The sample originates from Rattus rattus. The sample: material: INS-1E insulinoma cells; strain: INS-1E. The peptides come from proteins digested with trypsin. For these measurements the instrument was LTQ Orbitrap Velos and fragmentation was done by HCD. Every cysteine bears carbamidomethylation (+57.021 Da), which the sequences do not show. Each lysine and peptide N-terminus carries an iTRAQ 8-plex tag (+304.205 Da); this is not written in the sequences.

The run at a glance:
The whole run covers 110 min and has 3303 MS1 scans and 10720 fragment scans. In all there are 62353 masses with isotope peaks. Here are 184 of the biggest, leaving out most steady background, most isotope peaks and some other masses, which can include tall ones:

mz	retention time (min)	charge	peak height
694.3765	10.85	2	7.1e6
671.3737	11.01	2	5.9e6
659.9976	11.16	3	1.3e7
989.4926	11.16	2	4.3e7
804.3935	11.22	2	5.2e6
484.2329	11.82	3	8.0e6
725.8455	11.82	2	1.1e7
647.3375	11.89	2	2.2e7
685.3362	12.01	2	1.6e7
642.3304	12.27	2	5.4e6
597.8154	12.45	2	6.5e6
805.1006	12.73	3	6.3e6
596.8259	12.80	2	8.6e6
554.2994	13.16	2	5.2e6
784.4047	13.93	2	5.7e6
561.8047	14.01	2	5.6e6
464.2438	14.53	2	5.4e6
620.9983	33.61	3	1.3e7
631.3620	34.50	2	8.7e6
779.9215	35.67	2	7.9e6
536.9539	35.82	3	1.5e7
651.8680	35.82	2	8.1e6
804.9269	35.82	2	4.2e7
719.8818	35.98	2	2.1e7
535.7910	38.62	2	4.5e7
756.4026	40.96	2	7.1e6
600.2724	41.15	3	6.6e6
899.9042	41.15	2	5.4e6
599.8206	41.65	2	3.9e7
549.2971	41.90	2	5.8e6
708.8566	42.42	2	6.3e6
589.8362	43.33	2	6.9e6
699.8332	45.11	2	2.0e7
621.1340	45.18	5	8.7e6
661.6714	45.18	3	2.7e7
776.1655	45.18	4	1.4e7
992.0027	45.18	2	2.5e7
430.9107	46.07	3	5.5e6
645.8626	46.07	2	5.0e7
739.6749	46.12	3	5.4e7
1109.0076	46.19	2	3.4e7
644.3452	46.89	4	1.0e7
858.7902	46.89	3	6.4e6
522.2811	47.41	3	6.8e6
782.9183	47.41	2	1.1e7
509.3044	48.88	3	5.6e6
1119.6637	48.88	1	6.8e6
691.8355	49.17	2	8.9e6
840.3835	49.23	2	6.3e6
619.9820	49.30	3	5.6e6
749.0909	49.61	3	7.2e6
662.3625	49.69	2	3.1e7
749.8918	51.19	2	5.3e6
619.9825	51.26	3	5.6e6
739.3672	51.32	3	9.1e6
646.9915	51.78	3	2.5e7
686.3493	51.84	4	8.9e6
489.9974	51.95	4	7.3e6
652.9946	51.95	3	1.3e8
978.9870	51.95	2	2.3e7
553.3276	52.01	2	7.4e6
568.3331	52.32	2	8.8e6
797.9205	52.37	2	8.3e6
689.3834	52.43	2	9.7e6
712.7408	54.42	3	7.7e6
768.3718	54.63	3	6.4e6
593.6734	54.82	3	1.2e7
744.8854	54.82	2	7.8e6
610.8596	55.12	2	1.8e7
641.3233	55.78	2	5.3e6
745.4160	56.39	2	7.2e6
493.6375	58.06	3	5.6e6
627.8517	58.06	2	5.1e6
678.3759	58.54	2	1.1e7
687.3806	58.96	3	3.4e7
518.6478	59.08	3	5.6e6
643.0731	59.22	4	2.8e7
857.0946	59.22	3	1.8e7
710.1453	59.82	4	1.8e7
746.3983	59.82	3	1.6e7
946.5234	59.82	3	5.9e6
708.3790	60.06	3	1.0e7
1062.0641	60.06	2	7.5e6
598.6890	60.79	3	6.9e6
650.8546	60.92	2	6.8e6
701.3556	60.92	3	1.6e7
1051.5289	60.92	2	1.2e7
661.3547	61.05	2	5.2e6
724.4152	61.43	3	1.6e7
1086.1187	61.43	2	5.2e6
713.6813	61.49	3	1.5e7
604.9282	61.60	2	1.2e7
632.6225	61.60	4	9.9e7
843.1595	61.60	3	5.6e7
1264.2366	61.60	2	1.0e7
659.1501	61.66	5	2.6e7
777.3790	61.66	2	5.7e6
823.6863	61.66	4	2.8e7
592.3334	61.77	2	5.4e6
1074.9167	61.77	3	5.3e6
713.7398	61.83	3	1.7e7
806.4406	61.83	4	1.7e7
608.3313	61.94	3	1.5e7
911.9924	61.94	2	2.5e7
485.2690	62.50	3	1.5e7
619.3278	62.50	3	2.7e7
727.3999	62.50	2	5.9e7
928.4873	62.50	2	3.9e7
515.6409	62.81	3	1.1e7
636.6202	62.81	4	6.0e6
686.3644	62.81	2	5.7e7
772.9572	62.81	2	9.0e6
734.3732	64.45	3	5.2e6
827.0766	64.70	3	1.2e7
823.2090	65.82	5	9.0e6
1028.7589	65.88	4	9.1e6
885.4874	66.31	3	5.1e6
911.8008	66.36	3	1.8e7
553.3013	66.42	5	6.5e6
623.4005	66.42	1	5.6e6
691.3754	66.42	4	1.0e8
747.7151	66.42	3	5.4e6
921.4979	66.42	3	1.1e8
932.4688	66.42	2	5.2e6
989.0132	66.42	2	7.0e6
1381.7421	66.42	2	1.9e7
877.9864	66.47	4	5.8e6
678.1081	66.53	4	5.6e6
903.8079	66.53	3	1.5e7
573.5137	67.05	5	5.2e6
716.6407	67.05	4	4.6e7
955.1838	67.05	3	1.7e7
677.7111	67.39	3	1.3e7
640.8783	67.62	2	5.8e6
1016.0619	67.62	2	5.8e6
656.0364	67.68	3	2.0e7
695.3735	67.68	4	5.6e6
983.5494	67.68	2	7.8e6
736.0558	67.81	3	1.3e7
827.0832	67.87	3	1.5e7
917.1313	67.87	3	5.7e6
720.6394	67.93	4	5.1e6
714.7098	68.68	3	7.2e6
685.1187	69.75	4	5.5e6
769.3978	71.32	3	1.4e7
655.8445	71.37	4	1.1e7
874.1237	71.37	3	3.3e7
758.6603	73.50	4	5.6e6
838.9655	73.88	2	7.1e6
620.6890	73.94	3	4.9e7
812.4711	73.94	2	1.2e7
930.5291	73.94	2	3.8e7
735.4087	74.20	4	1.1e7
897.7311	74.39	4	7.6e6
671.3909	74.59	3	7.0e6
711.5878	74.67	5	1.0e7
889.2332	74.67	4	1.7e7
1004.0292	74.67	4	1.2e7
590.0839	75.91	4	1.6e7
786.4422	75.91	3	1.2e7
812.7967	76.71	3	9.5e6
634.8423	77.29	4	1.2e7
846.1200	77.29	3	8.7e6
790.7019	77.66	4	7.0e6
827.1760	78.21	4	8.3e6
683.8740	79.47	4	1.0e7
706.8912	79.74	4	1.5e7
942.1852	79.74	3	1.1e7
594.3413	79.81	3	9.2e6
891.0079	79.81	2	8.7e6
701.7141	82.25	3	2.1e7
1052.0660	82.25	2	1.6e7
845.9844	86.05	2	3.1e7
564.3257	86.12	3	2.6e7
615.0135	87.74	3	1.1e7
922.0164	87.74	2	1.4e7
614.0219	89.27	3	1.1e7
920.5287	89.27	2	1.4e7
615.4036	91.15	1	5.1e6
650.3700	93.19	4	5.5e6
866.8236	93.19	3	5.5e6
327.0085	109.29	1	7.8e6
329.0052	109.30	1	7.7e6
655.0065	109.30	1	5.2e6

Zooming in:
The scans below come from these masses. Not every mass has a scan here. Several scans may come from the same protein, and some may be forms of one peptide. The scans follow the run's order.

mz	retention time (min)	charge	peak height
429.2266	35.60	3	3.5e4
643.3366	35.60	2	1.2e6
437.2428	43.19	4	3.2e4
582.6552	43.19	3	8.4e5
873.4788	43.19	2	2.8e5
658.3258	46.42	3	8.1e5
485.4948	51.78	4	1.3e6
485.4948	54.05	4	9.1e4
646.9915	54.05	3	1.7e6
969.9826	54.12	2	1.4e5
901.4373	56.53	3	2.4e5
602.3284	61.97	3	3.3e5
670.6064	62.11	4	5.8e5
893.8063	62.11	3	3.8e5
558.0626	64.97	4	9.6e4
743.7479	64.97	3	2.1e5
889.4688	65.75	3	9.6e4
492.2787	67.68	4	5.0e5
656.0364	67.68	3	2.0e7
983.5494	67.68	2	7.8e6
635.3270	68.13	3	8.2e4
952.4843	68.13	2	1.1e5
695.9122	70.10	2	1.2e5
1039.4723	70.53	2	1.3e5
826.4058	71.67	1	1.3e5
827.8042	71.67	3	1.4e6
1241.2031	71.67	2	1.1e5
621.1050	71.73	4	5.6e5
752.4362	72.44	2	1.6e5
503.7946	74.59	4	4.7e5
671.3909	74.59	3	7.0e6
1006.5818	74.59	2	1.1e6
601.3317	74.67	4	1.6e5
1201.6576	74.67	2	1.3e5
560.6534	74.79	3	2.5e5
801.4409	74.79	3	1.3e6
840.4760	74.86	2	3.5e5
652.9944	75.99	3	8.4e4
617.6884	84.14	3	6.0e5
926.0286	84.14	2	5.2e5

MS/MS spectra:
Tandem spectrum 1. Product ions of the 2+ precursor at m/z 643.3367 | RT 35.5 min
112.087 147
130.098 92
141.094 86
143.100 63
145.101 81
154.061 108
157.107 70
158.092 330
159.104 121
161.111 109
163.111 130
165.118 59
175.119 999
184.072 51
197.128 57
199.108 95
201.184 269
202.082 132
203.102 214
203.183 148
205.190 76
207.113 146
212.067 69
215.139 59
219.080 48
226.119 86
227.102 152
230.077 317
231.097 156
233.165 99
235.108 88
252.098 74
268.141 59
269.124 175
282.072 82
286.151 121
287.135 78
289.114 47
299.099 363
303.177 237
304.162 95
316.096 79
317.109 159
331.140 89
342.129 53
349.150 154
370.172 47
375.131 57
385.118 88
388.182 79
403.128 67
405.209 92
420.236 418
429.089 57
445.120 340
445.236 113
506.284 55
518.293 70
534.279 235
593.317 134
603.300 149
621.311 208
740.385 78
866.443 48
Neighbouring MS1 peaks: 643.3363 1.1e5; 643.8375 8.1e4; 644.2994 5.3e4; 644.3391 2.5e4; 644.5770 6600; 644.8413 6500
Likeliest peptide: DNSFITER
Probability: 0.99
Alternatives: n/a
Ions assigned:
- y1, 175.12
- y2, 304.16
- y3, 405.21
- y4, 518.29
- y7, 866.44
- b1, 420.24
- b2, 534.28
- b3, 621.31
- y1-H2O, 157.11
- y1-NH3, 158.09
- y2-H2O, 286.15
- y2-NH3, 287.14
- y3-NH3, 388.18
- b3-H2O, 603.30
- a2, 506.28
- a3, 593.32
- internal NSF-H2O, 331.14
- internal NSF, 349.15
- immonium R-NH3, 112.09

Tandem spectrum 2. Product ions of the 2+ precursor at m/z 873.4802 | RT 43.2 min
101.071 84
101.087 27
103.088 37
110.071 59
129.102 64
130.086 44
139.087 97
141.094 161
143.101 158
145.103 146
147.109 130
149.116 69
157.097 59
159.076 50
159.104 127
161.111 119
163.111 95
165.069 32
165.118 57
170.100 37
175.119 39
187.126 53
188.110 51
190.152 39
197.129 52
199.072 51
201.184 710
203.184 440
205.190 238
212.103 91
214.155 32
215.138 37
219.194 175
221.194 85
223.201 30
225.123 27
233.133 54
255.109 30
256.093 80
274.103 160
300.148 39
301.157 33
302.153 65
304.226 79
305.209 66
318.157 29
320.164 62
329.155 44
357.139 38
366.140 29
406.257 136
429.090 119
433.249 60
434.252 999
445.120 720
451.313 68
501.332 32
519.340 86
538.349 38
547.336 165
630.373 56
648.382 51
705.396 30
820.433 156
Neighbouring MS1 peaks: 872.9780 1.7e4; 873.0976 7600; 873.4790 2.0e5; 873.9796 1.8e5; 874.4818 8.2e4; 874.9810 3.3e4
Likeliest peptide: ELTGDM(ox)QLSK
Probability: 0.99
Alternatives: n/a
Ions assigned:
- y1, 451.31
- y2, 538.35
- b1, 434.25
- b2, 547.34
- b3, 648.38
- b4, 705.40
- b5, 820.43
- b3-H2O, 630.37
- a1, 406.26
- a2, 519.34
- internal TGD-H2O, 256.09
- internal TGD, 274.10
- immonium Q, 101.07
- tag ion, 305.21

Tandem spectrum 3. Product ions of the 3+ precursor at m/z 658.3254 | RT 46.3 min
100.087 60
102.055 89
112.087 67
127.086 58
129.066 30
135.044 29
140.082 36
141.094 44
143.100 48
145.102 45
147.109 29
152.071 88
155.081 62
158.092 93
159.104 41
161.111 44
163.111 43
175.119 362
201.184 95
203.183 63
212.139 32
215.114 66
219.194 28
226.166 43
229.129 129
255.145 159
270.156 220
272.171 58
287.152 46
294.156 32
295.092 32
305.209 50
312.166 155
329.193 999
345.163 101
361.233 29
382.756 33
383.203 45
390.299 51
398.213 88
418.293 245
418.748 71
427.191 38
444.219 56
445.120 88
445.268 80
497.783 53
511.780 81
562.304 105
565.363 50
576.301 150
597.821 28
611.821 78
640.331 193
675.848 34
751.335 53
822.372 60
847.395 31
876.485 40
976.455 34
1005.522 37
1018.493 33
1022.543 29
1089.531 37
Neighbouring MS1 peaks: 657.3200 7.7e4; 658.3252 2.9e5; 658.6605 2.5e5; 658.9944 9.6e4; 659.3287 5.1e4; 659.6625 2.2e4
Likeliest peptide: no peptide assigned

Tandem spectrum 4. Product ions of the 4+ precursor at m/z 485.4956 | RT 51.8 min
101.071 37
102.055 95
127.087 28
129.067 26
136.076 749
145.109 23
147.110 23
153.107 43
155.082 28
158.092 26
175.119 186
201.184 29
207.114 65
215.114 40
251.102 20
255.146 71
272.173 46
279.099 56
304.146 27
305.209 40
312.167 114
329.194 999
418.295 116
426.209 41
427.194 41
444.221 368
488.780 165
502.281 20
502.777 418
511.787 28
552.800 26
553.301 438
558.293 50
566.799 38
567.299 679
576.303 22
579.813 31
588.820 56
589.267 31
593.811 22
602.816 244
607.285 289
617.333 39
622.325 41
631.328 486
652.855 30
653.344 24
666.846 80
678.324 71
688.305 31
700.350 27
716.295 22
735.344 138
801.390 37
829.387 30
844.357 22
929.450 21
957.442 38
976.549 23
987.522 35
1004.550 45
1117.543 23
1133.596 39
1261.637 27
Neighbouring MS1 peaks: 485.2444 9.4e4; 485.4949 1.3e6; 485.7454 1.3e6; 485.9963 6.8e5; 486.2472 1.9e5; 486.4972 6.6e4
Likeliest peptide: none found

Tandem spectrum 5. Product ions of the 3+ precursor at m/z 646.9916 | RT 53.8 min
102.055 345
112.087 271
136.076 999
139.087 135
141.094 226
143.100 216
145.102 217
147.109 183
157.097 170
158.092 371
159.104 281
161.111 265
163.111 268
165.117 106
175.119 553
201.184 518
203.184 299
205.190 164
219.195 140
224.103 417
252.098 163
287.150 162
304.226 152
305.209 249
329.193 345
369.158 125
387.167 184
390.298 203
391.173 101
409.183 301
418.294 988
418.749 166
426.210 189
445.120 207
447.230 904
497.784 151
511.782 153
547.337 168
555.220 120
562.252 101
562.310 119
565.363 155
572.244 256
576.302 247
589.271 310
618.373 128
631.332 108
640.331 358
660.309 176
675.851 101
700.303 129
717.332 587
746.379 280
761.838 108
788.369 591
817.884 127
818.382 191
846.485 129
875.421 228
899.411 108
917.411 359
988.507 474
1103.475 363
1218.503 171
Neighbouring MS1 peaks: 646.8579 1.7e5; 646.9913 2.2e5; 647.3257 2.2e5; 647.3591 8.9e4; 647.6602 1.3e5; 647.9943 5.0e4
Likeliest peptide: IFRDGEEAGAYD(-h2o)GPR
Probability: 0.90
Alternatives: n/a
Ions assigned:
- y1, 175.12
- y3, 329.19
- y4, 426.21
- y5, 589.27
- y6, 660.31
- y7, 717.33
- y8, 788.37
- y9, 917.41
- y11, 1103.48
- y12, 1218.50
- b1, 418.29
- b2, 565.36
- b4^2, 418.75
- b6^2, 511.78
- b7^2, 576.30
- b9^2, 640.33
- b10^2, 675.85
- y1-NH3, 158.09
- y4-NH3, 409.18
- y5-NH3, 572.24
- y7-NH3, 700.30
- b9-H2O^2, 631.33
- a1, 390.30
- internal D(-h2o)GP, 252.10
- immonium E, 102.06
- immonium R-NH3, 112.09
- immonium Y, 136.08
- tag ion, 305.21

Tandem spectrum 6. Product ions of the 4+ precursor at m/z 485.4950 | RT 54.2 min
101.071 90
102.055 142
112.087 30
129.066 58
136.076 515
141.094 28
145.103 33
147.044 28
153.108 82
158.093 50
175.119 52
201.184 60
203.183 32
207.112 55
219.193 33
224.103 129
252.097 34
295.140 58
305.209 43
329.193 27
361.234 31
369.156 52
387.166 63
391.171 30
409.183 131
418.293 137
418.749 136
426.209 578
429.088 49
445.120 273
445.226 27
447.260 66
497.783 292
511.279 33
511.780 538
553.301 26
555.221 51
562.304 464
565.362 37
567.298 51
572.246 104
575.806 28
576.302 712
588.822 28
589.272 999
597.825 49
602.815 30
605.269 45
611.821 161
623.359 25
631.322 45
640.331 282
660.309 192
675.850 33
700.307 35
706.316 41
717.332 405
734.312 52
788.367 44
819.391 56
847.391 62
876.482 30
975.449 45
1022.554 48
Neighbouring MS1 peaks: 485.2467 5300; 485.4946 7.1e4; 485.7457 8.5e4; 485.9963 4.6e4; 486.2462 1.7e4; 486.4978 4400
Same neutral mass as scan 5, in a different charge state and at about the same time. Recurring here: that scan's b10^2, y1, y3, y4, y5, y6, y7 and y8.
Likeliest peptide: IFRDGEEAGAYD(-h2o)GPR
Probability: 0.90
Alternatives: n/a
Ions assigned:
- y1, 175.12
- y3, 329.19
- y4, 426.21
- y5, 589.27
- y5^2, 295.14
- y6, 660.31
- y7, 717.33
- y8, 788.37
- b1, 418.29
- b2, 565.36
- b3^2, 361.23
- b4^2, 418.75
- b5^2, 447.26
- b6, 1022.55
- b6^2, 511.78
- b7^2, 576.30
- b8^2, 611.82
- b9^2, 640.33
- b10^2, 675.85
- y1-NH3, 158.09
- y4-NH3, 409.18
- y5-NH3, 572.25
- y7-NH3, 700.31
- b5-NH3, 876.48
- b7-H2O^2, 567.30
- b8-H2O^2, 602.82
- b9-H2O^2, 631.32
- internal AG-CO, 101.07
- internal AG, 129.07
- internal D(-h2o)GP, 252.10
- immonium E, 102.06
- immonium R-NH3, 112.09
- immonium Y, 136.08
- tag ion, 305.21

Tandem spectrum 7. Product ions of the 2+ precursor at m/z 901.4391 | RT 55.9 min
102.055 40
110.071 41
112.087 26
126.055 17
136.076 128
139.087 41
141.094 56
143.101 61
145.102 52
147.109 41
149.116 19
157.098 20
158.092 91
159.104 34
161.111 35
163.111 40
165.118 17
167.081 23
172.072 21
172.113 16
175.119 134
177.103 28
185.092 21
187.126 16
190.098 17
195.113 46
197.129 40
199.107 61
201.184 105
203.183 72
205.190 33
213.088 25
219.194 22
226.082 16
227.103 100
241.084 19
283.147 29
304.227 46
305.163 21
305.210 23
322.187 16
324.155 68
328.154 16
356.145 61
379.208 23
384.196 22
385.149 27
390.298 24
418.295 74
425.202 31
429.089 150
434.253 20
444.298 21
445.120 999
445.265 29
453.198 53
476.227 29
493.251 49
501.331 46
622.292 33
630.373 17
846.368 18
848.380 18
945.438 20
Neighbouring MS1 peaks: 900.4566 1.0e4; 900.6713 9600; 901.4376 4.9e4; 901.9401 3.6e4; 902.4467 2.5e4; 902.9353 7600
Likeliest peptide: LM(ox)EYPPEENGFR
Probability: 0.99
Alternatives: n/a
Ions assigned:
- y1, 175.12
- y2, 322.19
- y3, 379.21
- y4, 493.25
- y5, 622.29
- y7, 848.38
- y8, 945.44
- b1, 418.30
- y1-NH3, 158.09
- y2-NH3, 305.16
- y4-NH3, 476.23
- b2-CH4SO, 501.33
- b3-CH4SO, 630.37
- a1, 390.30
- immonium E, 102.06
- immonium R-NH3, 112.09
- immonium Y, 136.08
- tag ion, 305.21

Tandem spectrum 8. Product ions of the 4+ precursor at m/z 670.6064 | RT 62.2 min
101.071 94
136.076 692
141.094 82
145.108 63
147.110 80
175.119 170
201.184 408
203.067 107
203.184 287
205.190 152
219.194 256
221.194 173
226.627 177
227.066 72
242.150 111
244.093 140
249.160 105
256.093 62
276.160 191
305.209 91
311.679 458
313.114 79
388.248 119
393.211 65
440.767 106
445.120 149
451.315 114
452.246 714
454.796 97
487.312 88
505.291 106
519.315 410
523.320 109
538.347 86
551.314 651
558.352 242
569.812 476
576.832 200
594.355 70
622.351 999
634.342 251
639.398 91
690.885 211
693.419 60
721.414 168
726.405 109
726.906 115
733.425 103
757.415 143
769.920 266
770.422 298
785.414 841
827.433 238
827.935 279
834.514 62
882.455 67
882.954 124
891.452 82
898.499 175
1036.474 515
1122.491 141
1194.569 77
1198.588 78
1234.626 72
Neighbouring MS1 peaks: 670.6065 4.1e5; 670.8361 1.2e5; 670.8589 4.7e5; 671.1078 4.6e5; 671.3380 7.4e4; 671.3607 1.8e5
Likeliest peptide: M(ox)VAYLQDSALDDERLTSK
Probability: 0.99
Alternatives: n/a
Ions assigned:
- y1, 451.32
- y2, 538.35
- y3, 639.40
- y5^2, 454.80
- y6^2, 519.32
- y7^2, 576.83
- y8^2, 634.34
- y9^2, 690.89
- y10^2, 726.41
- y11^2, 769.92
- y12^2, 827.43
- y13^2, 891.45
- b1, 452.25
- b2, 551.31
- b3, 622.35
- b4, 785.41
- b5, 898.50
- y13-H2O^2, 882.46
- y13-NH3^2, 882.95
- b2-CH4SO, 487.31
- b3-CH4SO, 558.35
- b4-CH4SO, 721.41
- a2, 523.32
- a3, 594.36
- a4, 757.42
- internal DS, 203.07
- internal LQ, 242.15
- internal QD, 244.09
- immonium Q, 101.07
- immonium Y, 136.08
- tag ion, 305.21
- y10^2 iso1, 726.91
- y11^2 iso1, 770.42
- y12^2 iso1, 827.94

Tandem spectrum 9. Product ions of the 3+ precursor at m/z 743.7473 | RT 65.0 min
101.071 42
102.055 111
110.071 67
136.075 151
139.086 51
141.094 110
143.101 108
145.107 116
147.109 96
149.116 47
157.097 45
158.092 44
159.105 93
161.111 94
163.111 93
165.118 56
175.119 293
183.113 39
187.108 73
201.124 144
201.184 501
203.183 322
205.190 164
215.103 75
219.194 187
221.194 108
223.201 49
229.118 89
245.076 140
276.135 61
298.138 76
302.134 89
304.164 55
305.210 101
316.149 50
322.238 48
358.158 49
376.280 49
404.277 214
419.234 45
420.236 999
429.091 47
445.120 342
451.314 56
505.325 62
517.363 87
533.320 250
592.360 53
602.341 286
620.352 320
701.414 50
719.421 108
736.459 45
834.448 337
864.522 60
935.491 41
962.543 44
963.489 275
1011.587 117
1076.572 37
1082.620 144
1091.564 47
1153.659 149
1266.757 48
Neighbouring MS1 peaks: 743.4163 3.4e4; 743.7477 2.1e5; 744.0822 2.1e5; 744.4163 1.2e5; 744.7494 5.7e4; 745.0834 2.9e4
Likeliest peptide: DLSVDELAAFQKER
Probability: 0.99
Alternatives: n/a
Ions assigned:
- y1, 175.12
- y2, 304.16
- y3, 736.46
- y4, 864.52
- y5, 1011.59
- y6, 1082.62
- y7, 1153.66
- b1, 420.24
- b2, 533.32
- b3, 620.35
- b4, 719.42
- b5, 834.45
- b6, 963.49
- b7, 1076.57
- y1-NH3, 158.09
- b3-H2O, 602.34
- b4-H2O, 701.41
- a2, 505.33
- a3, 592.36
- a6, 935.49
- internal LS-H2O, 183.11
- internal SV, 187.11
- internal LS, 201.12
- internal VD, 215.10
- internal DE, 245.08
- internal FQ, 276.14
- internal SVD, 302.13
- internal DEL, 358.16
- immonium Q, 101.07
- immonium E, 102.06
- tag ion, 305.21

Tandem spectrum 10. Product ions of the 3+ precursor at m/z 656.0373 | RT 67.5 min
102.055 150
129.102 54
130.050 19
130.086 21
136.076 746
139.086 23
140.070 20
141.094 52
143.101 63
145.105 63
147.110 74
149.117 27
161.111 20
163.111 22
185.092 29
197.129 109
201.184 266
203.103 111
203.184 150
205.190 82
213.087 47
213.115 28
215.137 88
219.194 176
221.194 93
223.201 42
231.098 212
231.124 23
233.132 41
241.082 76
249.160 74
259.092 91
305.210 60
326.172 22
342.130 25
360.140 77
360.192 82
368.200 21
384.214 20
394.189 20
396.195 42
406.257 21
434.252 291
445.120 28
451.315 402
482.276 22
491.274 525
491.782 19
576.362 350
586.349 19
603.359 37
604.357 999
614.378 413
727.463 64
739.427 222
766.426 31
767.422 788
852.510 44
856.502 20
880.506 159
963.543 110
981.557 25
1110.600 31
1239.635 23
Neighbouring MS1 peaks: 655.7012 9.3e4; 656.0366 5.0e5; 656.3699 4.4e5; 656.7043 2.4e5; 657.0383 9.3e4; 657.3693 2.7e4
Likeliest peptide: EGLYITEEIYK
Probability: 0.99
Alternatives: n/a
Ions assigned:
- y1, 451.32
- y2, 614.38
- y3, 727.46
- y4, 856.50
- b1, 434.25
- b2, 491.27
- b3, 604.36
- b4, 767.42
- b5, 880.51
- b6, 981.56
- b7, 1110.60
- b8, 1239.64
- b3-H2O, 586.35
- b6-H2O, 963.54
- a1, 406.26
- a3, 576.36
- a4, 739.43
- a5, 852.51
- internal IT-H2O, 197.13
- internal TE-CO, 203.10
- internal TE-H2O, 213.09
- internal IT, 215.14
- internal TE, 231.10
- internal EE-H2O, 241.08
- internal EE, 259.09
- internal TEE-H2O, 342.13
- internal TEE, 360.14
- immonium E, 102.06
- immonium Y, 136.08
- tag ion, 305.21

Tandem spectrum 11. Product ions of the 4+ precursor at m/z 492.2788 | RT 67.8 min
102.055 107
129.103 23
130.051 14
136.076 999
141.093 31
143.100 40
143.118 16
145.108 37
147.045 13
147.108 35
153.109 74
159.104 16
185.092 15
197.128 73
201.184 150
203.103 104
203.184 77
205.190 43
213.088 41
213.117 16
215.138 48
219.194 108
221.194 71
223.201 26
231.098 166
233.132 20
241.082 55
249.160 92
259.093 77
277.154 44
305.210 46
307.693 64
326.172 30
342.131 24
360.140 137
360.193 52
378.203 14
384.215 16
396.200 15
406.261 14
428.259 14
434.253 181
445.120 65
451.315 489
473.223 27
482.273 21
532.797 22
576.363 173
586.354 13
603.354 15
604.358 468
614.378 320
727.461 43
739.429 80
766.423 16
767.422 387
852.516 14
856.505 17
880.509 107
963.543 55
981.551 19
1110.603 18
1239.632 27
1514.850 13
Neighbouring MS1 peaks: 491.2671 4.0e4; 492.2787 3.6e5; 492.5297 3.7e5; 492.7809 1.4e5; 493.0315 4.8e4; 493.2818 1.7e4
The same neutral mass as scan 10, at another charge and at about the same time. Recurring here: that scan's b5, b6, b7, b8, y1, y2, y3 and y4.
Likeliest peptide: EGLYITEEIYK
Probability: 0.99
Alternatives: n/a
Ions assigned:
- y1, 451.32
- y2, 614.38
- y2^2, 307.69
- y3, 727.46
- y4, 856.51
- b1, 434.25
- b3, 604.36
- b4, 767.42
- b5, 880.51
- b6, 981.55
- b7, 1110.60
- b8, 1239.63
- b6-H2O, 963.54
- a1, 406.26
- a3, 576.36
- a4, 739.43
- a5, 852.52
- internal IT-H2O, 197.13
- internal TE-CO, 203.10
- internal TE-H2O, 213.09
- internal IT, 215.14
- internal TE, 231.10
- internal EE-H2O, 241.08
- internal LY-CO, 249.16
- internal EE, 259.09
- internal LY, 277.15
- internal TEE-H2O, 342.13
- internal TEE, 360.14
- internal YIT-H2O, 360.19
- internal YIT, 378.20
- internal ITEE, 473.22
- immonium E, 102.06
- immonium Y, 136.08
- tag ion, 305.21

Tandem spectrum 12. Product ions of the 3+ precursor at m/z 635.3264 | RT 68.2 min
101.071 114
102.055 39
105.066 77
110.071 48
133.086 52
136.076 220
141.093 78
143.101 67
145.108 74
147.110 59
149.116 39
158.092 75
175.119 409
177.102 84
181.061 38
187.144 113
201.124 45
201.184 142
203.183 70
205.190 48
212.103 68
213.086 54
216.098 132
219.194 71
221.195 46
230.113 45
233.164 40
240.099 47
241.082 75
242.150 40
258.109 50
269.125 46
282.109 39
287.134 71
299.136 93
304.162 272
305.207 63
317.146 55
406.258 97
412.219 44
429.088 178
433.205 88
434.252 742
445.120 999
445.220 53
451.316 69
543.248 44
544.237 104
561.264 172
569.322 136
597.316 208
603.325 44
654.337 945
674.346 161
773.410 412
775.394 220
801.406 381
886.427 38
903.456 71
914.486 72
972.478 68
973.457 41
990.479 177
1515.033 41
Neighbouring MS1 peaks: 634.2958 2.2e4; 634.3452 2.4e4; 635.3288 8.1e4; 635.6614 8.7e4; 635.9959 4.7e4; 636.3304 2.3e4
Likeliest peptide: EYGFISQTLQEER
Probability: 0.99
Alternatives: n/a
Ions assigned:
- y1, 175.12
- y2, 304.16
- y3, 433.21
- y4, 561.26
- y5, 674.35
- y6, 775.39
- y7, 903.46
- y8, 990.48
- b1, 434.25
- b2, 597.32
- b3, 654.34
- b4, 801.41
- b5, 914.49
- y1-NH3, 158.09
- y2-NH3, 287.13
- y4-H2O, 543.25
- y4-NH3, 544.24
- y7-NH3, 886.43
- y8-H2O, 972.48
- y8-NH3, 973.46
- a1, 406.26
- a2, 569.32
- a4, 773.41
- internal IS, 201.12
- internal QT-H2O, 212.10
- internal SQ, 216.10
- internal QT, 230.11
- internal QE-H2O, 240.10
- internal LQ, 242.15
- internal QE, 258.11
- internal SQT-H2O, 299.14
- internal SQT, 317.15
- immonium Q, 101.07
- immonium E, 102.06
- immonium Y, 136.08
- tag ion, 305.21

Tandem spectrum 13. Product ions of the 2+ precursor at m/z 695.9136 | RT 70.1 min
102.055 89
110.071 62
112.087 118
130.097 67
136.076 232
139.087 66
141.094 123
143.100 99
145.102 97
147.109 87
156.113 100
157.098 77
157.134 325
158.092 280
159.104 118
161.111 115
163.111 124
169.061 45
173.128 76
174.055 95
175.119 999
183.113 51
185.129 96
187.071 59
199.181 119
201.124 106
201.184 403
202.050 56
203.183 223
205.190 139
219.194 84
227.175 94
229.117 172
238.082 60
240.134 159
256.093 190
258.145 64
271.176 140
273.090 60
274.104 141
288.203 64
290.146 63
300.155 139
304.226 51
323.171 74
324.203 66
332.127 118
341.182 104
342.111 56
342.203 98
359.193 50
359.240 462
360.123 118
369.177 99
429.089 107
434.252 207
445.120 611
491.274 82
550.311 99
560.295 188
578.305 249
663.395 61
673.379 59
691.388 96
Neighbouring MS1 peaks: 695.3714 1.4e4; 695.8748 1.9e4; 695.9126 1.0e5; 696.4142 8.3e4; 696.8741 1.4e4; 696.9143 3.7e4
Likeliest peptide: EGSIILDAIR
Probability: 0.99
Alternatives: n/a
Ions assigned:
- y1, 175.12
- y2, 288.20
- y3, 359.24
- b1, 434.25
- b2, 491.27
- b3, 578.31
- b4, 691.39
- y1-NH3, 158.09
- y2-NH3, 271.18
- b3-H2O, 560.30
- b4-H2O, 673.38
- a3, 550.31
- a4, 663.40
- internal GSI-H2O, 240.13
- internal GSI, 258.15
- internal LDA, 300.16
- internal ILD, 342.20
- immonium E, 102.06
- immonium R-NH3, 112.09

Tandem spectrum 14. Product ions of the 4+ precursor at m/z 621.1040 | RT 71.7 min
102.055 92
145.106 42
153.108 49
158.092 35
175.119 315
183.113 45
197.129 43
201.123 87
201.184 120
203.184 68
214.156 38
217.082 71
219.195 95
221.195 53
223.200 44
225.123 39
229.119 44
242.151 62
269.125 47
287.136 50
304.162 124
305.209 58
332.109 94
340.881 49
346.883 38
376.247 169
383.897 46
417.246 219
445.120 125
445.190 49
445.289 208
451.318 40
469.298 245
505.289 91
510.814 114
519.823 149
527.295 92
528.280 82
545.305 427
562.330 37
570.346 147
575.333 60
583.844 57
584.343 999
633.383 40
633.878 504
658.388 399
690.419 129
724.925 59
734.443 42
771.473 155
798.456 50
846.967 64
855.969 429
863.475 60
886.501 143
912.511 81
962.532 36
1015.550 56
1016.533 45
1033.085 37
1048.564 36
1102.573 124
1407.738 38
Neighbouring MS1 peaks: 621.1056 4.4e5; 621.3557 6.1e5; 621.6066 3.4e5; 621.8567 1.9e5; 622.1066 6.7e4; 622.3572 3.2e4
Likeliest peptide: AEKTEVLSEDLLQIER
Probability: 0.99
Alternatives: n/a
Ions assigned:
- y1, 175.12
- y2, 304.16
- y3, 417.25
- y4, 545.31
- y5, 658.39
- y6, 771.47
- y7, 886.50
- y8, 1015.55
- y9, 1102.57
- b1, 376.25
- b2, 505.29
- b3^2, 469.30
- b4^2, 519.82
- b5^2, 584.34
- b6^2, 633.88
- b7^2, 690.42
- b9^2, 798.46
- b10^2, 855.97
- b11^2, 912.51
- b13^2, 1033.09
- y1-NH3, 158.09
- y2-NH3, 287.14
- y4-H2O, 527.30
- y4-NH3, 528.28
- b4-H2O^2, 510.81
- b5-H2O^2, 575.33
- b8-H2O^2, 724.93
- b10-H2O^2, 846.97
- internal LS-H2O, 183.11
- internal LS, 201.12
- internal LQ-CO, 214.16
- internal SE, 217.08
- internal EV, 229.12
- internal LQ, 242.15
- internal SED, 332.11
- internal LSED, 445.19
- immonium E, 102.06
- tag ion, 305.21

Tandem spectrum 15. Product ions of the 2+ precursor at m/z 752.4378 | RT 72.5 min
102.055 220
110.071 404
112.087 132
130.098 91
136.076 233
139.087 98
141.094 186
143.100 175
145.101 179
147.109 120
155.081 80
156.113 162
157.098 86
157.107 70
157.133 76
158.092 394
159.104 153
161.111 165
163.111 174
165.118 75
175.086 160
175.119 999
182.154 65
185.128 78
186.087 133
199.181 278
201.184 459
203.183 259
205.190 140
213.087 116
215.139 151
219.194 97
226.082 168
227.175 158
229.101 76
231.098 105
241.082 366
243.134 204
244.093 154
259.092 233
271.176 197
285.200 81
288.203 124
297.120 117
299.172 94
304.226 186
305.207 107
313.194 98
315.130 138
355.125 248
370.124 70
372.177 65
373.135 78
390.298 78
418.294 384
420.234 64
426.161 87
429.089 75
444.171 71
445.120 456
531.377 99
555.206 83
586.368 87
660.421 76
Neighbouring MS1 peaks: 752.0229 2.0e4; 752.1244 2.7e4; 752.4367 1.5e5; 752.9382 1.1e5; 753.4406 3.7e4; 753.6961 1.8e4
Likeliest peptide: LLEEENALLR
Probability: 0.99
Alternatives: n/a
Ions assigned:
- y1, 175.12
- y2, 288.20
- y5, 586.37
- b1, 418.29
- b2, 531.38
- b3, 660.42
- y1-H2O, 157.11
- y1-NH3, 158.09
- y2-NH3, 271.18
- a1, 390.30
- internal ENA-H2O, 297.12
- internal NAL, 299.17
- internal ENA, 315.13
- internal EEN-H2O, 355.13
- internal LEE, 372.18
- internal EEN, 373.14
- internal EENA, 444.17
- immonium E, 102.06
- immonium R-NH3, 112.09
- tag ion, 305.21

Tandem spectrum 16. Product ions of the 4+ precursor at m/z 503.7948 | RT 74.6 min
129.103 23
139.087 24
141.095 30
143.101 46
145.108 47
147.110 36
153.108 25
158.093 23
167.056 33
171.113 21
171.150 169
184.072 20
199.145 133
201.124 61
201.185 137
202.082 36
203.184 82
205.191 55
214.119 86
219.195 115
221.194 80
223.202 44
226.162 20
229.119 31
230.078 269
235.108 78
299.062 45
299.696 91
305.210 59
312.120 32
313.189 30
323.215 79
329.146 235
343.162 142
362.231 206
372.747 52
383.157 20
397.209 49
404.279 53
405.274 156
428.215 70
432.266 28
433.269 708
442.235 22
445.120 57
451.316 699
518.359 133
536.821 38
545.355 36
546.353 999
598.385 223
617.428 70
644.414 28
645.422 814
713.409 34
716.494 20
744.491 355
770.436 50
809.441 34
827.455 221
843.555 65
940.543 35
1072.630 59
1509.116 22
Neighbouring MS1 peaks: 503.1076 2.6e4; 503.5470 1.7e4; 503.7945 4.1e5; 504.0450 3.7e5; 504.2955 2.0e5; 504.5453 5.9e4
Likeliest peptide: GALVVVNDLGGDFK
Probability: 0.99
Alternatives: n/a
Ions assigned:
- y1, 451.32
- y1^2, 226.16
- y2, 598.39
- y2^2, 299.70
- y3, 713.41
- y4, 770.44
- y5, 827.46
- y6, 940.54
- b1, 362.23
- b2, 433.27
- b3, 546.35
- b4, 645.42
- b5, 744.49
- b6, 843.56
- b8, 1072.63
- y5-H2O, 809.44
- a2, 405.27
- a3, 518.36
- a4, 617.43
- a5, 716.49
- internal LG, 171.11
- internal VV-CO, 171.15
- internal VV, 199.15
- internal DL-CO, 201.12
- internal ND-CO, 202.08
- internal VN, 214.12
- internal DL, 229.12
- internal ND, 230.08
- internal VVN, 313.19
- internal VND, 329.15
- internal NDL, 343.16
- internal VVND, 428.22
- internal VNDL, 442.24
- tag ion, 305.21

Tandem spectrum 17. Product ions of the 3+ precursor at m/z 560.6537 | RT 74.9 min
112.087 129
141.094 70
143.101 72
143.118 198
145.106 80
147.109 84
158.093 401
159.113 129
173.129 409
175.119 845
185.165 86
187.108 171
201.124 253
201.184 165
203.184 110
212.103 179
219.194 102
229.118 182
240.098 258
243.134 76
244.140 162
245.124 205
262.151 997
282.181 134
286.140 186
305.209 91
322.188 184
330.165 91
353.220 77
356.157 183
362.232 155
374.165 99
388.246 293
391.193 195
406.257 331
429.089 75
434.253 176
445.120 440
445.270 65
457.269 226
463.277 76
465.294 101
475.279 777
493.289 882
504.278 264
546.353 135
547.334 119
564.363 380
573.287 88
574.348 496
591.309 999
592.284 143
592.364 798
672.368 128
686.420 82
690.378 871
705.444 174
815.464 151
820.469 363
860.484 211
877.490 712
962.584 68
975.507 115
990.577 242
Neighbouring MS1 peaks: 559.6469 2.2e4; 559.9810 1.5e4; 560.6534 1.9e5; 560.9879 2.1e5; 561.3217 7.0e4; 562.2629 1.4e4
Likeliest peptide: TSVLDGIVSIESR
Probability: 0.99
Alternatives: n/a
Ions assigned:
- y1, 175.12
- y2, 262.15
- y3, 391.19
- y4, 504.28
- y5, 591.31
- y6, 690.38
- y8, 860.48
- y9, 975.51
- b1, 406.26
- b2, 493.29
- b3, 592.36
- b4, 705.44
- b5, 820.47
- b6, 877.49
- b7, 990.58
- y1-NH3, 158.09
- y2-H2O, 244.14
- y2-NH3, 245.12
- y3-NH3, 374.17
- y6-H2O, 672.37
- b2-H2O, 475.28
- b3-H2O, 574.35
- a2, 465.29
- a3, 564.36
- a7, 962.58
- internal SV-CO, 159.11
- internal SI-CO, 173.13
- internal SV, 187.11
- internal SI, 201.12
- internal LD, 229.12
- internal IE, 243.13
- internal LDG, 286.14
- internal SIE, 330.17
- immonium R-NH3, 112.09
- tag ion, 305.21

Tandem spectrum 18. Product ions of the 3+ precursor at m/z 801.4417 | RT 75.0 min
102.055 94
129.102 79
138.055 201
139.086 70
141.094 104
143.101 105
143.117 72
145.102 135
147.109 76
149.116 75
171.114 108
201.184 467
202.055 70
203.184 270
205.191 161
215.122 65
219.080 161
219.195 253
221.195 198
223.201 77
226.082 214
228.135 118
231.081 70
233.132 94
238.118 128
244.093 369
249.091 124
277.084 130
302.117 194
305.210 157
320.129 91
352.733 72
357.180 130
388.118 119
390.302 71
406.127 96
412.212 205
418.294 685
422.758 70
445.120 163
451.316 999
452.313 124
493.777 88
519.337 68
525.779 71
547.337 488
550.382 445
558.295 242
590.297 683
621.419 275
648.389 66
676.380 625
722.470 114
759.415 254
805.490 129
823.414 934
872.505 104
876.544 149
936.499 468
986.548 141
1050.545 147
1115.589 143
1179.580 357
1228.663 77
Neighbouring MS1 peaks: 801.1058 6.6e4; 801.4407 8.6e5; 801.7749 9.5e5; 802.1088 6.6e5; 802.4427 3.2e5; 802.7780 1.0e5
Likeliest peptide: LEEM(ox)INELAVAM(ox)TAVK
Probability: 0.99
Alternatives: n/a
Ions assigned:
- y1, 451.32
- y2, 550.38
- y3, 621.42
- y4, 722.47
- b1, 418.29
- b2, 547.34
- b3, 676.38
- b4, 823.41
- b5, 936.50
- b6, 1050.55
- b7, 1179.58
- y4-H2O^2, 352.73
- y6-CH4SO, 876.54
- b4-CH4SO, 759.42
- b5-CH4SO, 872.51
- b6-CH4SO, 986.55
- b7-CH4SO, 1115.59
- b8-CH4SO, 1228.66
- a1, 390.30
- a2, 519.34
- a3, 648.39
- internal AV-CO, 143.12
- internal AV, 171.11
- internal AM(ox), 219.08
- internal NE-H2O, 226.08
- internal IN, 228.14
- internal M(ox)T-H2O, 231.08
- internal NE, 244.09
- internal M(ox)T, 249.09
- internal EM(ox), 277.08
- internal AM(ox)T-H2O, 302.12
- internal AM(ox)T, 320.13
- internal INE, 357.18
- internal EEM(ox)-H2O, 388.12
- internal EEM(ox), 406.13
- immonium E, 102.06
- tag ion, 305.21
- y1 iso1, 452.31

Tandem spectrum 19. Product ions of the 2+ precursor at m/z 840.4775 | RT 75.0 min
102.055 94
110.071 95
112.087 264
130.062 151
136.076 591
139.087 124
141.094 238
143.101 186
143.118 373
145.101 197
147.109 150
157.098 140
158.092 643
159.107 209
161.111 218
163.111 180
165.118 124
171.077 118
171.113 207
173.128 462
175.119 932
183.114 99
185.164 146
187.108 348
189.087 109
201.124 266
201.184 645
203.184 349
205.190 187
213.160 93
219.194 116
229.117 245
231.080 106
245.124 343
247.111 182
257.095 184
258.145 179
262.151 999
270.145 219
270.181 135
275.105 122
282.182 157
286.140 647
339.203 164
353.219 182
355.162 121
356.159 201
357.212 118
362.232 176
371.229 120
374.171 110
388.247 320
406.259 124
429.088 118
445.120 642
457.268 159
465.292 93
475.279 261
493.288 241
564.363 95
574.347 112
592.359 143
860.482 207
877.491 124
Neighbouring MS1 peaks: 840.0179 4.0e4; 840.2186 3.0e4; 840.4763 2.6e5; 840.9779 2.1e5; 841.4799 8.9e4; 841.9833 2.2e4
Same neutral mass as scan 17, at another charge and at about the same time. The peaks in common include scan 17's b1, b2, b3, b6, y1, y2 and y8.
Likeliest peptide: TSVLDGIVSIESR
Probability: 0.99
Alternatives: n/a
Ions assigned:
- y1, 175.12
- y2, 262.15
- y8, 860.48
- b1, 406.26
- b2, 493.29
- b3, 592.36
- b6, 877.49
- y1-NH3, 158.09
- y2-NH3, 245.12
- y3-NH3, 374.17
- b2-H2O, 475.28
- b3-H2O, 574.35
- a2, 465.29
- a3, 564.36
- internal GIV, 270.18
- internal LDG, 286.14
- internal GIVS, 357.21
- immonium E, 102.06
- immonium R-NH3, 112.09

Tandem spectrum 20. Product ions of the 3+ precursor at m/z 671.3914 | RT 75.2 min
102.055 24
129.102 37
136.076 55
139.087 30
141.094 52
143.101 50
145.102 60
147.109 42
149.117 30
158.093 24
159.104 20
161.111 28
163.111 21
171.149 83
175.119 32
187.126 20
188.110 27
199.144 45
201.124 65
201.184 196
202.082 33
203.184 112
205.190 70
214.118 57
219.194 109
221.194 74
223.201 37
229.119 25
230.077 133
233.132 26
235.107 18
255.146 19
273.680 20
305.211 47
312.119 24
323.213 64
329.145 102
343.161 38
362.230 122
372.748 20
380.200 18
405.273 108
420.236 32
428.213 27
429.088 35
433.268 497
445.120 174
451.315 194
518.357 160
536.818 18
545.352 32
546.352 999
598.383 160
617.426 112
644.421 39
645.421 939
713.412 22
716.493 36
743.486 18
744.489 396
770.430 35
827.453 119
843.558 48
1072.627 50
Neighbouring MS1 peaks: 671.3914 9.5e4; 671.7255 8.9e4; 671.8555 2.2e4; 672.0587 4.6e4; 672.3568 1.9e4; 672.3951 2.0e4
The same neutral mass as scan 16, in a different charge state. The peaks in common include that scan's b5, b6, b8, y1, y2, y3, y4 and y5.
Likeliest peptide: GALVVVNDLGGDFK
Probability: 0.99
Alternatives: n/a
Ions assigned:
- y1, 451.32
- y2, 598.38
- y3, 713.41
- y4, 770.43
- y5, 827.45
- b1, 362.23
- b2, 433.27
- b3, 546.35
- b4, 645.42
- b5, 744.49
- b6, 843.56
- b8, 1072.63
- a2, 405.27
- a3, 518.36
- a4, 617.43
- a5, 716.49
- internal VV-CO, 171.15
- internal VV, 199.14
- internal DL-CO, 201.12
- internal ND-CO, 202.08
- internal VN, 214.12
- internal DL, 229.12
- internal ND, 230.08
- internal VND, 329.15
- internal NDL, 343.16
- internal VVND, 428.21
- tag ion, 305.21

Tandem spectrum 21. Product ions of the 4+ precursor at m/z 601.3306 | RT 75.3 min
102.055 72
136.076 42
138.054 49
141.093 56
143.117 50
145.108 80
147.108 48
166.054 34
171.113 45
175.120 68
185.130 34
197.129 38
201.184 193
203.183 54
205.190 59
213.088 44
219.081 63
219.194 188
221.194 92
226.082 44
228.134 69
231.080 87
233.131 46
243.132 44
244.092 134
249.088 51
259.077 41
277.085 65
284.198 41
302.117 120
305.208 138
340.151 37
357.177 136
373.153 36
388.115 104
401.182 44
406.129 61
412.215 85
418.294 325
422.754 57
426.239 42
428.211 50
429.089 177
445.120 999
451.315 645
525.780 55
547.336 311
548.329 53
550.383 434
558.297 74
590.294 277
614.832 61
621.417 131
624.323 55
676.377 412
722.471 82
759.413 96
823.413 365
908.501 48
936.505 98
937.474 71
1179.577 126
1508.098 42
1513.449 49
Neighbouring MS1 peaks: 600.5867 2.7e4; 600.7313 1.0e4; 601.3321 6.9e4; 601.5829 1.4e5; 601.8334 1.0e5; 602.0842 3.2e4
The same neutral mass as scan 18, at another charge and at about the same time. Shared peaks include scan 18's b2, b3, b4, b7, y1, y2, y3 and y4.
Likeliest peptide: LEEM(ox)INELAVAM(ox)TAVK
Probability: 0.99
Alternatives: n/a
Ions assigned:
- y1, 451.32
- y2, 550.38
- y3, 621.42
- y4, 722.47
- b1, 418.29
- b2, 547.34
- b3, 676.38
- b4, 823.41
- b7, 1179.58
- b4-CH4SO, 759.41
- internal LAV, 284.20
- internal INE, 357.18
- internal EEM(ox)-H2O, 388.12
- internal EEM(ox), 406.13
- internal NELA, 428.21
- immonium E, 102.06
- tag ion, 305.21

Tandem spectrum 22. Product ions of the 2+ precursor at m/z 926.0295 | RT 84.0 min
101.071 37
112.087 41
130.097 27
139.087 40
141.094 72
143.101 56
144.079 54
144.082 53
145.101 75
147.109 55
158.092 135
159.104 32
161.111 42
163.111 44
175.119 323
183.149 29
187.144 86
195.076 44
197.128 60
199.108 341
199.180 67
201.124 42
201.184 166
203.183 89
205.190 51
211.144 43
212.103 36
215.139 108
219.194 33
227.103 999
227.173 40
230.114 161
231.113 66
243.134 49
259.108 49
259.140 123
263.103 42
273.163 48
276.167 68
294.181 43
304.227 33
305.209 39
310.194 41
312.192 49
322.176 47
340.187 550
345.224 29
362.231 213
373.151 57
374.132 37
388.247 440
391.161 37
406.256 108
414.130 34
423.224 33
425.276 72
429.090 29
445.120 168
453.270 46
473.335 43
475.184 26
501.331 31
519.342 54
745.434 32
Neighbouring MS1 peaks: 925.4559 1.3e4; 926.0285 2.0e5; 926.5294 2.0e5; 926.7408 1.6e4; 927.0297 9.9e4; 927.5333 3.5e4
Likeliest peptide: TLPELITQFDLTR
Probability: 0.90
Alternatives: n/a
Ions assigned:
- y1, 175.12
- y2, 276.17
- b1, 406.26
- b2, 519.34
- b4, 745.43
- y1-NH3, 158.09
- y2-NH3, 259.14
- b2-H2O, 501.33
- immonium Q, 101.07
- immonium R-NH3, 112.09
- tag ion, 305.21

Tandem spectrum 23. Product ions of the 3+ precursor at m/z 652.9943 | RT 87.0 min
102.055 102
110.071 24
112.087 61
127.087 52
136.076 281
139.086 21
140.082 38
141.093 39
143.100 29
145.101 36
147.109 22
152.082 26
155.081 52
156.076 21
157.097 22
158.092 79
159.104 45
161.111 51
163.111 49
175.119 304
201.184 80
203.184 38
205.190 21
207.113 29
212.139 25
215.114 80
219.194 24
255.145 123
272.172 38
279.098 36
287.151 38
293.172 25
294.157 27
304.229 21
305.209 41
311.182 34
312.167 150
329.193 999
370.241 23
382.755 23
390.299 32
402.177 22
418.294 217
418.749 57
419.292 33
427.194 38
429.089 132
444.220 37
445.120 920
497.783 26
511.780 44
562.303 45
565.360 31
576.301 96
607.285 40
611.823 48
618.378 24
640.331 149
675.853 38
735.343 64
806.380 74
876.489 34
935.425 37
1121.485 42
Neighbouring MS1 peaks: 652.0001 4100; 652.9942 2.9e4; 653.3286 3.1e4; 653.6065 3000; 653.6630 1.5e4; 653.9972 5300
Against scan 5, the neutral mass is about 18.01 Da heavier. The peaks in common include scan 5's b2, b4^2, b6^2, b7^2, b9^2, b10^2, y1 and y3. Moved by the same mass: scan 5's y4 to 444.22, y5 to 607.29, y7 to 735.34, y8 to 806.38, y9 to 935.43.
Likeliest peptide: IFRDGEEAGAYDGPR
Probability: 0.99
Alternatives: n/a
Ions assigned:
- y1, 175.12
- y2, 272.17
- y3, 329.19
- y4, 444.22
- y5, 607.29
- y7, 735.34
- y8, 806.38
- y9, 935.43
- y11, 1121.49
- b1, 418.29
- b2, 565.36
- b4^2, 418.75
- b6^2, 511.78
- b7^2, 576.30
- b8^2, 611.82
- b9^2, 640.33
- b10^2, 675.85
- y1-NH3, 158.09
- y2-NH3, 255.15
- y3-H2O, 311.18
- y3-NH3, 312.17
- y4-NH3, 427.19
- b5-NH3, 876.49
- a1, 390.30
- internal GP-CO, 127.09
- internal GP, 155.08
- internal YD, 279.10
- immonium E, 102.06
- immonium R-NH3, 112.09
- immonium Y, 136.08
- tag ion, 305.21
- b1 iso1, 419.29

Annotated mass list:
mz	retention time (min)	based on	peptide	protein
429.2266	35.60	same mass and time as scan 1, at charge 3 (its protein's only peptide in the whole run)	DNSFITER	Sp110 (rests on one peptide)
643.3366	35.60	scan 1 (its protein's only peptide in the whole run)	DNSFITER	Sp110 (rests on one peptide)
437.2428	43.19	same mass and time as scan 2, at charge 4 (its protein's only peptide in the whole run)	ELTGDM(ox)QLSK	Ascc3 (rests on one peptide)
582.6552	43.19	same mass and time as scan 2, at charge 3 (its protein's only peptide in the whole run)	ELTGDM(ox)QLSK	Ascc3 (rests on one peptide)
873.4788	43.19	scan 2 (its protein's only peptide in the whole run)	ELTGDM(ox)QLSK	Ascc3 (rests on one peptide)
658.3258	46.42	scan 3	unknown	-
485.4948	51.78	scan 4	unknown	-
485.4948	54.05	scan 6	IFRDGEEAGAYD(-h2o)GPR	Pdia3
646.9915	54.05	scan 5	IFRDGEEAGAYD(-h2o)GPR	Pdia3
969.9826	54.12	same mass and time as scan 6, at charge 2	IFRDGEEAGAYD(-h2o)GPR	Pdia3
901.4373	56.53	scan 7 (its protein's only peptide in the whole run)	LM(ox)EYPPEENGFR	Atg5 (rests on one peptide)
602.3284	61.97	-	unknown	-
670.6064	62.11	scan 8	M(ox)VAYLQDSALDDERLTSK	Gigyf2
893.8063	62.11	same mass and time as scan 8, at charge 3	M(ox)VAYLQDSALDDERLTSK	Gigyf2
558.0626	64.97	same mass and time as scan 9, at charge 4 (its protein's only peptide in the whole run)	DLSVDELAAFQKER	Mrpl11 (rests on one peptide)
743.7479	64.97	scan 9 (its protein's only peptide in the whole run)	DLSVDELAAFQKER	Mrpl11 (rests on one peptide)
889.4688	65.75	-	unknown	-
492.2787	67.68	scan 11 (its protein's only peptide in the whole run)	EGLYITEEIYK	Arg1 (rests on one peptide)
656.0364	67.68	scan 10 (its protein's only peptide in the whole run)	EGLYITEEIYK	Arg1 (rests on one peptide)
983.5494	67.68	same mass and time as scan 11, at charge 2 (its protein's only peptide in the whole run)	EGLYITEEIYK	Arg1 (rests on one peptide)
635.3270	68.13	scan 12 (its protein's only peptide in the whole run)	EYGFISQTLQEER	Tmcc3 (rests on one peptide)
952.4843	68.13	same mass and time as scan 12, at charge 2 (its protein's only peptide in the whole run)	EYGFISQTLQEER	Tmcc3 (rests on one peptide)
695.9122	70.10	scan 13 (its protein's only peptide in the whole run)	EGSIILDAIR	Edem3 (rests on one peptide)
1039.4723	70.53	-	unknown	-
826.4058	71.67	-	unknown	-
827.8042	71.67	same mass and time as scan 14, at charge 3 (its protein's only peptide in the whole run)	AEKTEVLSEDLLQIER	Arhgap17 (rests on one peptide)
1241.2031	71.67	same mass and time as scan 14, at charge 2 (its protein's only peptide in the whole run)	AEKTEVLSEDLLQIER	Arhgap17 (rests on one peptide)
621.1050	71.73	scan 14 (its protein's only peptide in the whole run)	AEKTEVLSEDLLQIER	Arhgap17 (rests on one peptide)
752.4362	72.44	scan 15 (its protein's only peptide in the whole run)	LLEEENALLR	Zc3h10 (rests on one peptide)
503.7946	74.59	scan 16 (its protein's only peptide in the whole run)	GALVVVNDLGGDFK	Hsd17b4 (rests on one peptide)
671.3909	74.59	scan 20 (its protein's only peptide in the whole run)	GALVVVNDLGGDFK	Hsd17b4 (rests on one peptide)
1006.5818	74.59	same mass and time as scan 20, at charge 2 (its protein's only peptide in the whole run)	GALVVVNDLGGDFK	Hsd17b4 (rests on one peptide)
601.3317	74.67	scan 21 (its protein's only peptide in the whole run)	LEEM(ox)INELAVAM(ox)TAVK	Tmed2 (rests on one peptide)
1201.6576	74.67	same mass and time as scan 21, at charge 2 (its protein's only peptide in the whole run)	LEEM(ox)INELAVAM(ox)TAVK	Tmed2 (rests on one peptide)
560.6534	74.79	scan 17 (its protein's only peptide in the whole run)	TSVLDGIVSIESR	Ahctf1 (rests on one peptide)
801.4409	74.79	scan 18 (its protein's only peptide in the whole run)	LEEM(ox)INELAVAM(ox)TAVK	Tmed2 (rests on one peptide)
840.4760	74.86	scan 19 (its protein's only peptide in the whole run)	TSVLDGIVSIESR	Ahctf1 (rests on one peptide)
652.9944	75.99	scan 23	IFRDGEEAGAYDGPR	Pdia3
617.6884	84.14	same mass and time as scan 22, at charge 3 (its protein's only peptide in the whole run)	TLPELITQFDLTR	Ears2 (rests on one peptide)
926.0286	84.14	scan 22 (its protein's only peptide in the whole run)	TLPELITQFDLTR	Ears2 (rests on one peptide)